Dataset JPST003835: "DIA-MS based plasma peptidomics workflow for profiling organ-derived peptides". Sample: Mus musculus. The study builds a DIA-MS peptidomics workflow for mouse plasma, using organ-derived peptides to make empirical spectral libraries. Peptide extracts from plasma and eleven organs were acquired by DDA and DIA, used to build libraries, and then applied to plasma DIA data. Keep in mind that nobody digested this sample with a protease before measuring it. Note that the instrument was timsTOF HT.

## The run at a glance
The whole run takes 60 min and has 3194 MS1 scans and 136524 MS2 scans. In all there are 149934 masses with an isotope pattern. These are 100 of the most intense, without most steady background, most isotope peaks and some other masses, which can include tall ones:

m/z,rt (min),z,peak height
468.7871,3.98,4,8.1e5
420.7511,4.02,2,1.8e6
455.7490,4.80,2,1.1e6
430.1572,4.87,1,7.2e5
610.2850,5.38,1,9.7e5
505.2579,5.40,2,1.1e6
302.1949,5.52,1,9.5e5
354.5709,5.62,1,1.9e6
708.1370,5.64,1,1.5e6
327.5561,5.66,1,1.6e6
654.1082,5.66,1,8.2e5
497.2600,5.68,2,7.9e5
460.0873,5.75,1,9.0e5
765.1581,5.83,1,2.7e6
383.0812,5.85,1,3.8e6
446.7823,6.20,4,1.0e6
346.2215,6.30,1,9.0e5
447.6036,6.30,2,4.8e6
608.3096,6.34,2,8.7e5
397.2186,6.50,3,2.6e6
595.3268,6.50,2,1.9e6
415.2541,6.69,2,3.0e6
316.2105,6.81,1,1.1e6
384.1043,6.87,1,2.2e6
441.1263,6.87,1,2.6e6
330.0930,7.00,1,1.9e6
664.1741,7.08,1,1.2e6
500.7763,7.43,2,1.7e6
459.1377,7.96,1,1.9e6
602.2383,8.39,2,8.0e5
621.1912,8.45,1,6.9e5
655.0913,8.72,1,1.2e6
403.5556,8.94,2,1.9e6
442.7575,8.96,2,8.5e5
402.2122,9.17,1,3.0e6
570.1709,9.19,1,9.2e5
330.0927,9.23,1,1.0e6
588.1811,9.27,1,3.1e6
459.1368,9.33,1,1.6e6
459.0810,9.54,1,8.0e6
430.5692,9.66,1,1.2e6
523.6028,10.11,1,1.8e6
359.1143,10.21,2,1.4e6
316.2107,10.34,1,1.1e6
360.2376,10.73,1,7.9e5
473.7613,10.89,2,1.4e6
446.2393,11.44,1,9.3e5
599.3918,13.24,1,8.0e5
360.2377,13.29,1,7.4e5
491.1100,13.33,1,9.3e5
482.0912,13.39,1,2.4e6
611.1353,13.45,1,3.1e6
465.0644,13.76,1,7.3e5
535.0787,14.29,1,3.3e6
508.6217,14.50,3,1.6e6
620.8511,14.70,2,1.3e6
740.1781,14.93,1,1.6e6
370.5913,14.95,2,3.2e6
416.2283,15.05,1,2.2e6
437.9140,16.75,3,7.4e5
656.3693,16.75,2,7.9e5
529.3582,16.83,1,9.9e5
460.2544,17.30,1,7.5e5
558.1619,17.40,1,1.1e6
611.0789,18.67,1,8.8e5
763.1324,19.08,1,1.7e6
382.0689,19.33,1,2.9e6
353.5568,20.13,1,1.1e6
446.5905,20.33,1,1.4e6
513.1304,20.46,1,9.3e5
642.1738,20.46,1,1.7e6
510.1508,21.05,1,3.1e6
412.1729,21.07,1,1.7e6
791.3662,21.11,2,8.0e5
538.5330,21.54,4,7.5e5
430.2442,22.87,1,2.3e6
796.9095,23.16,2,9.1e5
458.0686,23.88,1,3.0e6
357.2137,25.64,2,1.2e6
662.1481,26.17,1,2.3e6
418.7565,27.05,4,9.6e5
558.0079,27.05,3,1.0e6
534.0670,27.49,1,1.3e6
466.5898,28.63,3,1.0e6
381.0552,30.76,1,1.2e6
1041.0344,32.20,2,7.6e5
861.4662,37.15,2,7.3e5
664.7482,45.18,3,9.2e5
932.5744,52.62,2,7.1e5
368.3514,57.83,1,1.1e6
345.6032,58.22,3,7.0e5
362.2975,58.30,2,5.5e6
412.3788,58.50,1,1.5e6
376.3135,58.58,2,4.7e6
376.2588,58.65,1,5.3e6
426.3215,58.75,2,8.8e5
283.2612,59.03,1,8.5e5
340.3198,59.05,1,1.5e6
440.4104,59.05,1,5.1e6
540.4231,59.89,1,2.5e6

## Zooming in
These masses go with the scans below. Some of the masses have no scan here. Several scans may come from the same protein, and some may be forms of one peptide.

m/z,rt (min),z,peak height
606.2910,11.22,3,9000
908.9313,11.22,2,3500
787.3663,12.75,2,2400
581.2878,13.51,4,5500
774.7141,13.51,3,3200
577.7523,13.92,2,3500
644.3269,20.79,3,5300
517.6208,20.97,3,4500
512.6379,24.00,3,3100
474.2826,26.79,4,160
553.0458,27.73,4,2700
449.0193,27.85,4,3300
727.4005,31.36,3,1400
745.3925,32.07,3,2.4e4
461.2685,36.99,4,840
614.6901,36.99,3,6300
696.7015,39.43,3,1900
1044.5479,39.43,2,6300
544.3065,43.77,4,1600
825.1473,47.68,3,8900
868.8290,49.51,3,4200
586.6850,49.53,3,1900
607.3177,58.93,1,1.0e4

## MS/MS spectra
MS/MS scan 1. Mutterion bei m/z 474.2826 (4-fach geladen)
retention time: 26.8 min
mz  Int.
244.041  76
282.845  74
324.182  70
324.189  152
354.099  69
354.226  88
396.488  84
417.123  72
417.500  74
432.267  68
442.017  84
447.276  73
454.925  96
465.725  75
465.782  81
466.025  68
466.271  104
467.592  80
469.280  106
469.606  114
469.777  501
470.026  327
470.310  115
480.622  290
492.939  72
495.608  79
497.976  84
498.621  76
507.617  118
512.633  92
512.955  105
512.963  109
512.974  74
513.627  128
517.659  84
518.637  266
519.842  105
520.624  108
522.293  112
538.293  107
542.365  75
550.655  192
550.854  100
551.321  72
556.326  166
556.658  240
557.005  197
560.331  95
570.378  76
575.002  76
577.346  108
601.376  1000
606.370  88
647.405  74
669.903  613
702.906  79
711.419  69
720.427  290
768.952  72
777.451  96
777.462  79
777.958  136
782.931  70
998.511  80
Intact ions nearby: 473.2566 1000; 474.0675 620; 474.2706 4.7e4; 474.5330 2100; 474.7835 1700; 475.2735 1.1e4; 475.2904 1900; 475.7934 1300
Fragment annotation: 324.189 b3-17, 417.500 y14(4+), 469.777 p-18(4+), 470.026 p-17(4+), 470.310 y8(2+), 480.622 y12(3+), 518.637 y13(3+), 519.842 y9(2+), 538.293 b5-18, 556.326 y14(3+), 556.658 y14(3+)+i, 601.376 y10(2+), 669.903 y11(2+), 711.419 y12-18(2+), 720.427 y12(2+), 777.451 y13(2+), 777.958 y13(2+)+i
Putative peptide: QVLNTHYVAPRRILLT, 45%; QVLNTHYVAPRRLLLT, 45%

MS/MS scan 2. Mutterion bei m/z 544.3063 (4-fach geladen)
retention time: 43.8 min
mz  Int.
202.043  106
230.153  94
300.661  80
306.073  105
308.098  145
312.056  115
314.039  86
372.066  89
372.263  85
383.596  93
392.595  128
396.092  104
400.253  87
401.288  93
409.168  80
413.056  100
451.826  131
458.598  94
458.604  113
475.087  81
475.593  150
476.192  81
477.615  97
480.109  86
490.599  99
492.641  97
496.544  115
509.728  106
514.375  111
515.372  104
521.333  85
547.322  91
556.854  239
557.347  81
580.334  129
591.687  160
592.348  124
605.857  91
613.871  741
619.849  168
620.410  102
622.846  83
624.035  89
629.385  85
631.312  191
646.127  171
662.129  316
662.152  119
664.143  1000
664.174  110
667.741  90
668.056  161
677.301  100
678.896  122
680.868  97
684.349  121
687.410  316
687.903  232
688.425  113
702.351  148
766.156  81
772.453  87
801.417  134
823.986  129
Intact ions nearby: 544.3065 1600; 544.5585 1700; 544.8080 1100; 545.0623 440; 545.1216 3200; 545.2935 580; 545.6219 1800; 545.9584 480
Fragment annotation: 400.253 internal-KTAV, 401.288 y3, 458.604 y12(3+), 514.375 y4, 521.333 y9(2+), 556.854 y10(2+), 591.687 y16(3+), 613.871 y11(2+), 629.385 y17(3+), 631.312 b5, 678.896 y12-17(2+), 680.868 b12(2+), 684.349 b6-18, 687.410 y12(2+), 702.351 b6, 772.453 y14(2+), 801.417 b7
Putative peptide: [Acetyl]-MDLKTAVFNAARDGKLRLL, 99%

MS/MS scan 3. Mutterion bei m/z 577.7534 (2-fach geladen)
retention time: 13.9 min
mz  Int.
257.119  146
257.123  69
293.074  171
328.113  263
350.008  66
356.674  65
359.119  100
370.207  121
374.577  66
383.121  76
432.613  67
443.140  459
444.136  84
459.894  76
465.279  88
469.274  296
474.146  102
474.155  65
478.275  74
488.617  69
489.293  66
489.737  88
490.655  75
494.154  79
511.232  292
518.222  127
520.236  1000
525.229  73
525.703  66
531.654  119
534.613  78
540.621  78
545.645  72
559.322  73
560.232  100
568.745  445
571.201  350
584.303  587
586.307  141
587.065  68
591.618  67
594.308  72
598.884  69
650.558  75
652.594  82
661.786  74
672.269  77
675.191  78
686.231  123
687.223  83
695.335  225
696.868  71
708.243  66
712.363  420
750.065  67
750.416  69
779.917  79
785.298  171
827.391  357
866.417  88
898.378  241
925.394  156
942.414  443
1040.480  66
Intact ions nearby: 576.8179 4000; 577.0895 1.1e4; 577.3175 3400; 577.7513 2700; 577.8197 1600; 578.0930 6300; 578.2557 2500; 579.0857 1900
Fragment annotation: 257.123 y2, 328.113 b3, 359.119 internal-DDQ, 370.207 y3, 443.140 b4, 469.274 y4, 474.146 internal-DDQD, 511.232 y9-18(2+), 518.222 b9(2+), 520.236 y9(2+), 568.745 p-18(2+), 571.201 b5, 584.303 y5, 686.231 b6, 695.335 y6-17, 712.363 y6, 785.298 b7, 827.391 y7, 898.378 b8, 925.394 y8-17, 942.414 y8
Putative peptide: DPDDQDVIHT, 99%

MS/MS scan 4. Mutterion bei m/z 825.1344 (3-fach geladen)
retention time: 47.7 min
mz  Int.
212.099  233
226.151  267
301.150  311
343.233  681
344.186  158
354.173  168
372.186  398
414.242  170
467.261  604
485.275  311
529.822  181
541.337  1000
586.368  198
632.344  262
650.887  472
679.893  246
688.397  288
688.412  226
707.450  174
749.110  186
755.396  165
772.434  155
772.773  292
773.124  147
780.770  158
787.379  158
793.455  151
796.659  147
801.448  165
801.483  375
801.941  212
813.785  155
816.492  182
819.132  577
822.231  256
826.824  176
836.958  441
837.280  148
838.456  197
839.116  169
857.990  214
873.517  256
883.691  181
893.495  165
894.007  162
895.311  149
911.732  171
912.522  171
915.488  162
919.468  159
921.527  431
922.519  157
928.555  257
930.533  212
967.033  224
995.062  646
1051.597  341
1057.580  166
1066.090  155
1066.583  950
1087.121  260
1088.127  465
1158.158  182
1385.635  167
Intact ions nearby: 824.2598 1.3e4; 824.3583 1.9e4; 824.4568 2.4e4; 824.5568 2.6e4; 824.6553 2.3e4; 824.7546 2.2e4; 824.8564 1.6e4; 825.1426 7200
Fragment annotation: 212.099 b3-18, 301.150 b4, 343.233 y3, 354.173 b5-18, 372.186 b5, 467.261 b6-18, 485.275 b6, 529.822 b11(2+), 541.337 y5, 586.368 b12(2+), 632.344 b7, 650.887 b13(2+), 688.397 y6, 772.434 b15(2+), 801.483 y7, 819.132 p-18(3+), 836.958 b16(2+), 873.517 b9, 893.495 b17(2+), 912.522 b10-18, 921.527 y16(2+), 930.533 b10, 967.033 b18(2+), 995.062 y17(2+), 1051.597 y18(2+), 1057.580 b20-17(2+), 1066.090 b20(2+), 1087.121 y19(2+), 1158.158 y21(2+)
Putative peptide: GTAAALFKIGKLEGWELFPTPKV, 99%

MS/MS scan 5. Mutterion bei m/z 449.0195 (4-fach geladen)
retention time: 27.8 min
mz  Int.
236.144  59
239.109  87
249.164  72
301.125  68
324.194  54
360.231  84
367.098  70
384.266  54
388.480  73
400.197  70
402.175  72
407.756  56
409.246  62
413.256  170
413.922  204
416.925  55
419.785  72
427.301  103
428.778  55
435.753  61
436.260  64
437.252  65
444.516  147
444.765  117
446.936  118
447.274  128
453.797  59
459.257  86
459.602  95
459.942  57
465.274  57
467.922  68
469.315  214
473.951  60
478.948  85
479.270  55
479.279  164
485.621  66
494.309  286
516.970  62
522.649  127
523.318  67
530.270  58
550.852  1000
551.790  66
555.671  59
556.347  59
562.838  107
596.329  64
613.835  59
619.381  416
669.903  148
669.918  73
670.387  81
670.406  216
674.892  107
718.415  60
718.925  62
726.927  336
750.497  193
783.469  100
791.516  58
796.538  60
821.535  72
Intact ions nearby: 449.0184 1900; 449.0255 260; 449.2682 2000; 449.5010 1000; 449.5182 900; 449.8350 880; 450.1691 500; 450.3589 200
Fragment annotation: 324.194 b3-17, 384.266 y6(2+), 400.197 internal-HYV, 402.175 internal-THY, 413.256 y10(3+), 419.785 y7(2+), 437.252 b4-18, 444.516 p-18(4+), 444.765 p-17(4+), 446.936 y11(3+), 447.274 y11(3+)+i, 469.315 y8(2+), 479.270 b12(3+), 522.649 y13(3+), 550.852 y9(2+), 555.671 y14(3+), 619.381 y10(2+), 669.903 y11(2+), 670.406 y11(2+)+i, 718.415 y12-17(2+), 726.927 y12(2+), 750.497 y6-17, 783.469 y13(2+), 821.535 y7-17
Putative peptide: QVLNTHYVAPRRILL, 50%; QVLNTHYVAPRRLLL, 50%

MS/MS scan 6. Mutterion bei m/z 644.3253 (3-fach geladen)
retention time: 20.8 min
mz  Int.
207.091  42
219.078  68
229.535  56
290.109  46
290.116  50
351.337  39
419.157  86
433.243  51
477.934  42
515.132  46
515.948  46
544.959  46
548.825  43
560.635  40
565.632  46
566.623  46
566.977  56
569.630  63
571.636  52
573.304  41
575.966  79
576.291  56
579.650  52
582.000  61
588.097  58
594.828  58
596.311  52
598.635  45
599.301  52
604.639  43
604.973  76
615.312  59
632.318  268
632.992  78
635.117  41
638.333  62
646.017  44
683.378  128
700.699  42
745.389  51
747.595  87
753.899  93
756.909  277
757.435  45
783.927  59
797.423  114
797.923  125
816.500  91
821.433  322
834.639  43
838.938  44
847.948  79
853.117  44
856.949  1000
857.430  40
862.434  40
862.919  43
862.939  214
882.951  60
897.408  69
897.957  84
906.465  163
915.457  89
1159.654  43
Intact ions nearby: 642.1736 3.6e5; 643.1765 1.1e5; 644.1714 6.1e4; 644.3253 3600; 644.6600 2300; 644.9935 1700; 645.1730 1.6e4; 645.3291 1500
Fragment annotation: 219.078 b2, 290.116 b3, 419.157 b4, 571.636 y16(3+), 615.312 y17(3+), 638.333 p-18(3+), 683.378 y13(2+), 756.909 y14(2+), 797.423 b15(2+), 797.923 b15(2+)+i, 821.433 y15(2+), 847.948 y16-18(2+), 856.949 y16(2+), 862.939 b16(2+), 897.408 y9, 897.957 b17-17(2+), 906.465 b8
Putative peptide: SMAEFLKVKGEKSGTMST, 90%

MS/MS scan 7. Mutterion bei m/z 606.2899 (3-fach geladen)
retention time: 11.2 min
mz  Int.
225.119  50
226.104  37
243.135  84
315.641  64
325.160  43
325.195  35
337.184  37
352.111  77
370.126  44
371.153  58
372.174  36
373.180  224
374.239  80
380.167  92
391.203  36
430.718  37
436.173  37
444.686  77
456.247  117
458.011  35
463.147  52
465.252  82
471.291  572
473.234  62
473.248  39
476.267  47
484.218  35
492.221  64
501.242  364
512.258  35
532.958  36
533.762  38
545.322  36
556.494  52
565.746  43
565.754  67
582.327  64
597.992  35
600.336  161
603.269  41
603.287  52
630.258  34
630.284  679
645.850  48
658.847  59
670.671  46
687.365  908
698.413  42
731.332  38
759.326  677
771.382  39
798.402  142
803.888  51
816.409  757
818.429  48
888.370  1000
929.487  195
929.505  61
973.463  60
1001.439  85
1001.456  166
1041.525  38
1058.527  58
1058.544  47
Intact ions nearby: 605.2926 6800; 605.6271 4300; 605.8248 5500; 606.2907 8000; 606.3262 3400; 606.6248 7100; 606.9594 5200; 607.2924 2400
Fragment annotation: 243.135 internal-EL, 315.641 b5(2+), 371.153 internal-SEPG, 372.174 internal-EEL, 373.180 b3, 374.239 y4, 380.167 b6(2+), 436.173 b7-17(2+), 444.686 b7(2+), 456.247 y9-18(2+), 465.252 y9(2+), 471.291 y5, 473.248 a4, 484.218 b4-17, 492.221 b8-18(2+), 501.242 b4, 565.754 b9(2+), 582.327 y6-18, 600.336 y6, 630.284 b5, 687.365 y7, 731.332 a6, 759.326 b6, 798.402 y8-18, 816.409 y8, 888.370 b7, 929.487 y9, 973.463 a8, 1001.456 b8, 1041.525 y10-17, 1058.544 y10
Putative peptide: RSEQEEELESEPGVAK, 99%

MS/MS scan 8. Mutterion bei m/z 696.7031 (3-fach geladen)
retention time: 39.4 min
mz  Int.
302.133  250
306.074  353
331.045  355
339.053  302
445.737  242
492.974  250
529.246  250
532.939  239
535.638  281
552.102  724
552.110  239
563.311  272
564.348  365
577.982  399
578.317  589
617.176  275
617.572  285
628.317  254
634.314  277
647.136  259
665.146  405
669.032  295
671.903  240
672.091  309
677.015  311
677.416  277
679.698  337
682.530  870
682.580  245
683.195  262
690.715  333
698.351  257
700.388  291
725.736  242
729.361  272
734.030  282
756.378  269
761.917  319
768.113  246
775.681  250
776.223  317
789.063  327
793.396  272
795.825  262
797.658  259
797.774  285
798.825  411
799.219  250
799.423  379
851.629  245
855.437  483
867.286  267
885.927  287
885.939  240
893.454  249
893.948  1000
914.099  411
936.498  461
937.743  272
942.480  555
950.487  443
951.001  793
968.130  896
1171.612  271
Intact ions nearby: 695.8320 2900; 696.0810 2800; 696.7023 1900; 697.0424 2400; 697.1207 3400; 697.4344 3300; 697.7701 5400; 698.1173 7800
Fragment annotation: 529.246 b4, 563.311 y12(2+), 628.317 b5, 729.361 b6, 893.948 b17(2+), 950.487 b18(2+)
Putative peptide: [Acetyl]-MLQNVTPHKLPGEGNAGLLG, 90%

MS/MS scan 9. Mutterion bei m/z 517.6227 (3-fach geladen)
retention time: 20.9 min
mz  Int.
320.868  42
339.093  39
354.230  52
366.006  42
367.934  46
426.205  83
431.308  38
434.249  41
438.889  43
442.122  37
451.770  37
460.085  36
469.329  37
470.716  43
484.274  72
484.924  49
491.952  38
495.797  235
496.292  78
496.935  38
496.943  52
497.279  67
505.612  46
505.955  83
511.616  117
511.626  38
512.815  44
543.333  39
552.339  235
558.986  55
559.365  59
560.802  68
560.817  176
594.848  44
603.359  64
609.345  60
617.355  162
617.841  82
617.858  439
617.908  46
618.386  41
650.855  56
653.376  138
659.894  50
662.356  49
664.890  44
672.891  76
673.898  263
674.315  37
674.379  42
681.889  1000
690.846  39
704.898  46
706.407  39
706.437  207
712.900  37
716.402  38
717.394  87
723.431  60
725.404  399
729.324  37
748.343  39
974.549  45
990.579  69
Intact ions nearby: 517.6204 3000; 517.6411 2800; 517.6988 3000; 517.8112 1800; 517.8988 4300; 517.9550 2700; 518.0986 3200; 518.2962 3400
Fragment annotation: 431.308 y3, 495.797 y8(2+), 511.616 p-18(3+), 552.339 y9(2+), 559.365 y4, 609.345 y10-17(2+), 617.858 y10(2+), 653.376 y11(2+), 681.889 y12(2+), 706.437 y5, 716.402 y13-18(2+), 725.404 y13(2+), 729.324 b8-17, 990.579 y8
Putative peptide: TSGAMLANVFQRKK, 99%

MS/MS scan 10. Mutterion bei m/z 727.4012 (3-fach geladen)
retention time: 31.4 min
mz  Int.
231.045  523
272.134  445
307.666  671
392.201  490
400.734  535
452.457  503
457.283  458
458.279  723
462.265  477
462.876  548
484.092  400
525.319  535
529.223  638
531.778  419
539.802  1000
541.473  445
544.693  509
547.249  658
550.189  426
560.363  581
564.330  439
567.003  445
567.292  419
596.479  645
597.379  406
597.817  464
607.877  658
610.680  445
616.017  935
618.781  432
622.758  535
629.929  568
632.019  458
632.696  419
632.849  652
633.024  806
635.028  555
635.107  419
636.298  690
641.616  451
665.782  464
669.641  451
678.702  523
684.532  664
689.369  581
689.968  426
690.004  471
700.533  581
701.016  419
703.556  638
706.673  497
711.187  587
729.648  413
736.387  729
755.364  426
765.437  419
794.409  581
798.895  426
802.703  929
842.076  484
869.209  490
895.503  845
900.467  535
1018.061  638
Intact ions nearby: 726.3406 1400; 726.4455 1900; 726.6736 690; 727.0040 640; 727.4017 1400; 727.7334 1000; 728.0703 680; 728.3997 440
Fragment annotation: 272.134 b2, 307.666 b5(2+), 462.265 b8-18(2+), 539.802 b9(2+), 895.503 b15(2+)
Putative peptide: RDVKDTILHDNLKQLMLQ, 40%

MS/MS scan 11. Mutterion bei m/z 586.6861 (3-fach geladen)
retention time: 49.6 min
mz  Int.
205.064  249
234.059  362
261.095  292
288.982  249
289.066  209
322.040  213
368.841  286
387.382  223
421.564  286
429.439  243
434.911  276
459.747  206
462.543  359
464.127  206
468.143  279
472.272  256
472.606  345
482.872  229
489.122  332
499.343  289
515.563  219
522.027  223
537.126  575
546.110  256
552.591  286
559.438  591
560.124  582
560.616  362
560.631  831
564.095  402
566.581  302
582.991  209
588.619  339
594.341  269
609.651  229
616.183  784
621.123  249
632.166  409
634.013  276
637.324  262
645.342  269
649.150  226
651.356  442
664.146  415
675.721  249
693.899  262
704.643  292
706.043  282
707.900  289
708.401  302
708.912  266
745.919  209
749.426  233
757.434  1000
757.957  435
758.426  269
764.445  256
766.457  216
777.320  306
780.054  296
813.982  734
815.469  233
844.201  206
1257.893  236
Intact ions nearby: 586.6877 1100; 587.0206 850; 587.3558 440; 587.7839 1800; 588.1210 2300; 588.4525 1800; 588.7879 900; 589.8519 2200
Fragment annotation: 459.747 b9(2+), 594.341 b11(2+), 651.356 b12(2+), 707.900 b13(2+), 708.401 b13(2+)+i, 708.912 y12(2+), 757.434 b14(2+), 813.982 b15(2+), 815.469 y15(2+)
Putative peptide: KVGGFGPFQLRNLVLL, 70%; LALAEKLRENYIVLL, 20%

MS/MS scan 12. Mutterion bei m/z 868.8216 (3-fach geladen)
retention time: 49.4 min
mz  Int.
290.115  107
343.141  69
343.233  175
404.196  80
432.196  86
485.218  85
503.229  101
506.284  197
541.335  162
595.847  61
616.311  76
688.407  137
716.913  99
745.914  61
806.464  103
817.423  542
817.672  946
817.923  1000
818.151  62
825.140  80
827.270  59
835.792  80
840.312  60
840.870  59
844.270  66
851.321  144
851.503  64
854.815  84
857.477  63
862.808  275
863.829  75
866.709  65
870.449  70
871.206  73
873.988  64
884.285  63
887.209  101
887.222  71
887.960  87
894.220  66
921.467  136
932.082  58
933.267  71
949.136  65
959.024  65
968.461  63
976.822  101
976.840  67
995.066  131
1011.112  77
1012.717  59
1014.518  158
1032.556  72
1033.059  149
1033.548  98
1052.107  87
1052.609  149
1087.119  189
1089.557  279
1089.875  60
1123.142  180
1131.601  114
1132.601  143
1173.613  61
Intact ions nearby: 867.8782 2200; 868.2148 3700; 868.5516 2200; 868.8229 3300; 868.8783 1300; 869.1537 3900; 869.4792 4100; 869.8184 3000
Compared with scan 4, this peptide measures about 131.06 Da heavier. Recurring here: that scan's y3, y5, y6, y17(2+) and y19(2+). Moved by the same mass, divided by the ion's charge: scan 4's b17(2+) to 959.024 (b18(2+) here), b18(2+) to 1032.556 (b19(2+) here), b20(2+) to 1131.601 (b21(2+) here).
Fragment annotation: 290.115 b3, 343.141 b4-18, 343.233 y3, 404.196 a5, 432.196 b5, 485.218 b6-18, 503.229 b6, 541.335 y5, 616.311 b7, 688.407 y6, 857.477 y15(2+), 862.808 p-18(3+), 959.024 b18(2+), 995.066 y17(2+), 1032.556 b19(2+), 1033.059 b19(2+)+i, 1087.119 y19(2+), 1131.601 b21(2+), 1173.613 y10
Putative peptide: MGTAAALFKIGKLEGWELFPTPKV, 90%

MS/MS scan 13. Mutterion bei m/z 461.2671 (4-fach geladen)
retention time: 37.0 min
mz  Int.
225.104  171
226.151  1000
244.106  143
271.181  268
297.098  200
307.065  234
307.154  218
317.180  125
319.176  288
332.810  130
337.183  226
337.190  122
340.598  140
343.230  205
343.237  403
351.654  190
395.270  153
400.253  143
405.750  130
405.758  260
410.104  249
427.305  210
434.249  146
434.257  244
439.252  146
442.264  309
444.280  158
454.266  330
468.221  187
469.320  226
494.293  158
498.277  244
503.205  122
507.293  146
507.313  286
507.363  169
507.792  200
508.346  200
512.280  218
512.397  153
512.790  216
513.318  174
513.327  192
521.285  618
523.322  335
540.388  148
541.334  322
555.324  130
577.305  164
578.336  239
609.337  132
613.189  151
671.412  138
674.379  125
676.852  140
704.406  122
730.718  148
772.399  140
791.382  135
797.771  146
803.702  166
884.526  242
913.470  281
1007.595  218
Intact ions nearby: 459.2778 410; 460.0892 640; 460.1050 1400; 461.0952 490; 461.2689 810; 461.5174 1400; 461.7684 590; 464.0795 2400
Compared with scan 4, the neutral mass is about 631.34 Da lighter. Shared peaks include that scan's y3 and y5. Shifted by that mass, divided by the ion's charge: scan 4's b16(2+) to 521.285 (b9(2+) here).
Fragment annotation: 343.237 y3, 427.305 b4, 444.280 y4, 512.280 b9-18(2+), 521.285 b9(2+), 523.322 y5-18, 540.388 b5, 541.334 y5
Putative peptide: KIGKLEGWELFPTPKV, 90%

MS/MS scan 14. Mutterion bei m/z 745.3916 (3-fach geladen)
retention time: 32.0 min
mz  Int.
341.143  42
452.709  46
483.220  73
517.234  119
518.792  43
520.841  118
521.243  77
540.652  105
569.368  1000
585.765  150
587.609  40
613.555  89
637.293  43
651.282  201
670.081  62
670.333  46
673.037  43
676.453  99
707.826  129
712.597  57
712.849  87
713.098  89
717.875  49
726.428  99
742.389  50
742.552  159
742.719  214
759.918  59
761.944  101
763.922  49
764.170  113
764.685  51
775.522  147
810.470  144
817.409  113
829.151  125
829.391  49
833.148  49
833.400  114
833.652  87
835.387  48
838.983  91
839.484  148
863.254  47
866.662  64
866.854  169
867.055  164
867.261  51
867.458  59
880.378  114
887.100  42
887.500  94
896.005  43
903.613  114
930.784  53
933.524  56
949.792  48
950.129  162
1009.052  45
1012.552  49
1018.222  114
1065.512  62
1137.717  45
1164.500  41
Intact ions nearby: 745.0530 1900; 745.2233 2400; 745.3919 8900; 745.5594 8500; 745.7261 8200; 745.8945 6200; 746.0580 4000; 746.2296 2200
Fragment annotation: none
Putative peptide: unassigned

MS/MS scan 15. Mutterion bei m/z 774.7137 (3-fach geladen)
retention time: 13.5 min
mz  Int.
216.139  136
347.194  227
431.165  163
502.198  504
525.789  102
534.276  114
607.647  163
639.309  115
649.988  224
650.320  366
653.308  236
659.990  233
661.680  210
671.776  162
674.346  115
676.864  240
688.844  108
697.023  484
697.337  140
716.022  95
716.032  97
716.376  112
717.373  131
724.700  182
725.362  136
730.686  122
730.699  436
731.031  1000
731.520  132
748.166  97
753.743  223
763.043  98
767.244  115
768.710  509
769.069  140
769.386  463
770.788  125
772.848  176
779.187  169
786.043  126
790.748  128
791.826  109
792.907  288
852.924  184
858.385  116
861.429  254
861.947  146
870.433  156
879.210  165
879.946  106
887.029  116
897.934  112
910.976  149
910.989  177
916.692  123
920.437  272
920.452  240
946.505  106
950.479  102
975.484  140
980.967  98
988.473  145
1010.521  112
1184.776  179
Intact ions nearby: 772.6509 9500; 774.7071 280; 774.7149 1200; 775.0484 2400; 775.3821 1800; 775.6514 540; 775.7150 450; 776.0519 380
Fragment annotation: 347.194 y3, 431.165 b3, 502.198 b4, 639.309 b11-18(2+), 725.362 y7-18, 768.710 p-18(3+), 792.907 y15(2+), 852.924 y16-17(2+), 861.429 y16(2+), 910.976 y17(2+), 946.505 y18(2+), 988.473 b18(2+), 1010.521 y19(2+)
Putative peptide: [Acetyl]-MEQAVHGESKRGQVTGTHLTN, 90%

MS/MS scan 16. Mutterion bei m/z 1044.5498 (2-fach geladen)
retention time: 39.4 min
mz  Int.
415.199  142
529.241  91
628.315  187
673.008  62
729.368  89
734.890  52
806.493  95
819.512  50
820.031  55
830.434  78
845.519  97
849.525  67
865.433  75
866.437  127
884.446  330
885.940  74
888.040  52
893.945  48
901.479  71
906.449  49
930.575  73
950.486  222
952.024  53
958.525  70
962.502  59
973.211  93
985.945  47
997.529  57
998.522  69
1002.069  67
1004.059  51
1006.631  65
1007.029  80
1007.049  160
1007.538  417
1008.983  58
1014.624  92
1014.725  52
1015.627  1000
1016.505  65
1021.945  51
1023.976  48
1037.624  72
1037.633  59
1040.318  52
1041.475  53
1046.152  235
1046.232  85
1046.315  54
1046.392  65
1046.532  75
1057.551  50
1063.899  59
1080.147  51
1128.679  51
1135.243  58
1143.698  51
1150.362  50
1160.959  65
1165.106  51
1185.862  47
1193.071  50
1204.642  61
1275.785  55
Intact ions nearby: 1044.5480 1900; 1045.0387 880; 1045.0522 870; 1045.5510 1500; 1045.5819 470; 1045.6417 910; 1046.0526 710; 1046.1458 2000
The same neutral mass as scan 8, in a different charge state and at about the same time. Shared peaks include scan 8's b4, b5, b17(2+) and b18(2+).
Fragment annotation: 415.199 b3, 529.241 b4, 628.315 b5, 865.433 b16(2+), 866.437 y10-18, 884.446 y10, 893.945 b17(2+), 901.479 y18(2+), 950.486 b18(2+), 997.529 y11, 998.522 b19-17(2+), 1007.029 b19(2+), 1204.642 b10
Putative peptide: [Acetyl]-MLQNVTPHKLPGEGNAGLLG, 99%

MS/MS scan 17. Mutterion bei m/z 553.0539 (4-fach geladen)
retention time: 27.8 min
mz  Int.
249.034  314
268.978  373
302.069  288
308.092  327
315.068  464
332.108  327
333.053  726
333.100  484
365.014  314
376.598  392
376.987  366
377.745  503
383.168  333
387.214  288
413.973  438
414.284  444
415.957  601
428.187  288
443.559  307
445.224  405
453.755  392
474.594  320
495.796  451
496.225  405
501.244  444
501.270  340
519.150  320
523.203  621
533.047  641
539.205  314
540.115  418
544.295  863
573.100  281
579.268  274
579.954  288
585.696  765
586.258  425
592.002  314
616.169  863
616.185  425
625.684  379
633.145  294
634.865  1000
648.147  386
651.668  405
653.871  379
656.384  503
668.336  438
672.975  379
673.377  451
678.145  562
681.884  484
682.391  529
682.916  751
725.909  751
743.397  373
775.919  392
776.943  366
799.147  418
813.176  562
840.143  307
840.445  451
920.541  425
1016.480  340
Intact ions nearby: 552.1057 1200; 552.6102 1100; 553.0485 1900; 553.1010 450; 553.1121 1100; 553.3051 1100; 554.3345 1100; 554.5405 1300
Fragment annotation: 414.284 y3-17, 445.224 b4, 495.796 y8(2+), 673.377 y12-17(2+), 681.884 y12(2+), 682.391 y12(2+)+i, 775.919 y14(2+)
Putative peptide: KMGQLTTSGAMLANVFQRKK, 60%

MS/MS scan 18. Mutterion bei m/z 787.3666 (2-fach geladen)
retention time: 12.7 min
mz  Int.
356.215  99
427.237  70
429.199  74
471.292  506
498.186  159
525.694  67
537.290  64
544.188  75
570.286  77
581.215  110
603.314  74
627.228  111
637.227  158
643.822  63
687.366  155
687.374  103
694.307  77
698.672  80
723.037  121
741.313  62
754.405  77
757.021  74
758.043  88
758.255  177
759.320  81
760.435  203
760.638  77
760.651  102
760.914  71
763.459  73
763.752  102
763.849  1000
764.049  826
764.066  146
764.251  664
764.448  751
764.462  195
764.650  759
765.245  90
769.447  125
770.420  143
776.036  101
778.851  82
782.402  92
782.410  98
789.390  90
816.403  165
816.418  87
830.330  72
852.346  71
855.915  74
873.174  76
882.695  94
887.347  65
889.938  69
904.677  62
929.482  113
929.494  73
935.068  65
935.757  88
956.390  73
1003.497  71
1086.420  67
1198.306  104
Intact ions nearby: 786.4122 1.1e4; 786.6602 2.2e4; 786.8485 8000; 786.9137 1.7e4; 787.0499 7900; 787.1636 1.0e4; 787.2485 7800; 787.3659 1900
Compared with scan 7, this peptide measures about 243.13 Da lighter. Recurring here: scan 7's y5, y7, y8 and y9.
Fragment annotation: 471.292 y5, 498.186 b4-18, 627.228 b5-18, 687.366 y7, 778.851 p-17(2+), 816.403 y8, 887.347 b7, 929.494 y9, 956.390 b8-18, 1086.420 b9-17
Putative peptide: EQEEELESEPGVAK, 90%

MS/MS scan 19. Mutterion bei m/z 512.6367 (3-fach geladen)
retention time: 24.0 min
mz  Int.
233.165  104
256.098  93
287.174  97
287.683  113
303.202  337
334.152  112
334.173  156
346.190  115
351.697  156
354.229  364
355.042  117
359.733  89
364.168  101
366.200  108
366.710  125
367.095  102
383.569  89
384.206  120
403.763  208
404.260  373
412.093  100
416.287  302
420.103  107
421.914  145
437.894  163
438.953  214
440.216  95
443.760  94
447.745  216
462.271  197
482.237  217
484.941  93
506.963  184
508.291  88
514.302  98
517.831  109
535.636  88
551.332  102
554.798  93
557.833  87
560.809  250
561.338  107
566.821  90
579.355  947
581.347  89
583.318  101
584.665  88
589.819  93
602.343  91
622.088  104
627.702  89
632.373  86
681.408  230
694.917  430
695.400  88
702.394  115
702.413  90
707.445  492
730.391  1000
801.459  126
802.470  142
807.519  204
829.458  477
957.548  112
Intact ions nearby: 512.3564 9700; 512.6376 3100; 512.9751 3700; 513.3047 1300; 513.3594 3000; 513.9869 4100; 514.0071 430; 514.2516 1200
Fragment annotation: 303.202 y3, 354.229 y6(2+), 384.206 b3-17, 403.763 y7(2+), 416.287 y4, 462.271 internal-KYIG, 506.963 p-17(3+), 560.809 b9(2+), 579.355 y5, 583.318 internal-PRSIE, 694.917 y12(2+), 695.400 b12(2+), 702.394 a6, 707.445 y6, 730.391 b6, 801.459 a7, 829.458 b7, 957.548 b8
Putative peptide: FPRSIEVKYIGVK, 99%

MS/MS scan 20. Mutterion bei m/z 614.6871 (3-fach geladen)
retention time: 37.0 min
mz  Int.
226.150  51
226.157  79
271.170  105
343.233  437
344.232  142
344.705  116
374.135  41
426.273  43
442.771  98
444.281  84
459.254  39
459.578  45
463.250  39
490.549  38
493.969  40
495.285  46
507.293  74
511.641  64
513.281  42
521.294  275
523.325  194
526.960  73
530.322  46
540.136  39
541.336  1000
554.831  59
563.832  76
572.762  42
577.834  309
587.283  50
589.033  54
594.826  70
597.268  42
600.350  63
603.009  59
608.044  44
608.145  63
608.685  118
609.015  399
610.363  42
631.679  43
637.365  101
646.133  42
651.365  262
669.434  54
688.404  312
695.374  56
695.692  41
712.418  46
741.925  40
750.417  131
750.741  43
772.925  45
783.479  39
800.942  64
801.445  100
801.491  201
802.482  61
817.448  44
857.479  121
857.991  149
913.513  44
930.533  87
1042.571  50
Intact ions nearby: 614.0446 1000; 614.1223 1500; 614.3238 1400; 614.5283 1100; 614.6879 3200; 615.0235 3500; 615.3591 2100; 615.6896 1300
The same neutral mass as scan 13, in a different charge state and at about the same time. Shared peaks include scan 13's b9(2+), y3, y4 and y5.
Fragment annotation: 226.157 internal-PK, 271.170 y5(2+), 343.233 y3, 344.705 y6(2+), 426.273 y4-18, 444.281 y4, 521.294 b9(2+), 523.325 y5-18, 541.336 y5, 577.834 b10(2+), 608.685 p-18(3+), 609.015 p-17(3+), 651.365 b11(2+), 669.434 b6, 688.404 y6, 750.417 b13(2+), 783.479 y7-18, 800.942 y14(2+), 801.445 y14(2+)+i, 801.491 y7, 857.479 y15(2+), 913.513 y8-17, 930.533 y8
Putative peptide: KIGKLEGWELFPTPKV, 99%

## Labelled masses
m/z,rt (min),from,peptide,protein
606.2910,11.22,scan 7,RSEQEEELESEPGVAK,Mtres1
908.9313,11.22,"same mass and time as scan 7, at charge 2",RSEQEEELESEPGVAK,Mtres1
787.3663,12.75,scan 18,EQEEELESEPGVAK,Mtres1
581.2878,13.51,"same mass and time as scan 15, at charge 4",[Acetyl]-MEQAVHGESKRGQVTGTHLTN,Nsdhl
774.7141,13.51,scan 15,[Acetyl]-MEQAVHGESKRGQVTGTHLTN,Nsdhl
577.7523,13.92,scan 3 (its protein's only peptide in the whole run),DPDDQDVIHT,Nudt8 (rests on one peptide)
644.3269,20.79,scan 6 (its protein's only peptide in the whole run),SMAEFLKVKGEKSGTMST,Prpf31 (rests on one peptide)
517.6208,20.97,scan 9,TSGAMLANVFQRKK,Relch
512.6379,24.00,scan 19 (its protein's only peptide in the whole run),FPRSIEVKYIGVK,Tmem106b (rests on one peptide)
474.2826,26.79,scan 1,QVLNTHYVAPRRILLT (I or L uncertain),Smarca2 (or a close relative)
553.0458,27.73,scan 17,KMGQLTTSGAMLANVFQRKK (uncertain),"Relch, if the peptide is right"
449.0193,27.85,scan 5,QVLNTHYVAPRRILL (I or L uncertain),Smarca2 (or a close relative)
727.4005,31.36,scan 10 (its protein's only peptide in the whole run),RDVKDTILHDNLKQLMLQ (only a guess),"Gna13, if the peptide is right (rests on one peptide)"
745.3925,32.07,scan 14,no label,-
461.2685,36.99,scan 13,KIGKLEGWELFPTPKV,Ndufa11
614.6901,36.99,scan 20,KIGKLEGWELFPTPKV,Ndufa11
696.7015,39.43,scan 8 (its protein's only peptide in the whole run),[Acetyl]-MLQNVTPHKLPGEGNAGLLG,Brd2 (rests on one peptide)
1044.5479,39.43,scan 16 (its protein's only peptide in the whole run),[Acetyl]-MLQNVTPHKLPGEGNAGLLG,Brd2 (rests on one peptide)
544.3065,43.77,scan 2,[Acetyl]-MDLKTAVFNAARDGKLRLL,Fem1c
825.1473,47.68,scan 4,GTAAALFKIGKLEGWELFPTPKV,Ndufa11
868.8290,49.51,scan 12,MGTAAALFKIGKLEGWELFPTPKV,Ndufa11
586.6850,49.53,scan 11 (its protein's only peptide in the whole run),KVGGFGPFQLRNLVLL (uncertain),"Slc22a7, if the peptide is right (rests on one peptide)"
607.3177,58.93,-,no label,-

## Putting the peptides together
- Scans 1 and 5: 2 peptides of SWI/SNF-related matrix-associated actin-dependent regulator of chromatin subfamily A member 2 (Smarca2, Q6DIC0). These scans cover residues 870-885 of its 1577 residues. Each could also come from a close relative.
- Scans 4, 12, 13 and 20: 3 peptides of NADH dehydrogenase [ubiquinone] 1 alpha subcomplex subunit 11 (Ndufa11, Q9D8B4). These scans cover residues 118-141 of its 141 residues.
- Scans 7 and 18: 2 peptides of Mitochondrial transcription rescue factor 1 (Mtres1, Q9CQF4). These scans cover residues 115-130 of its 240 residues.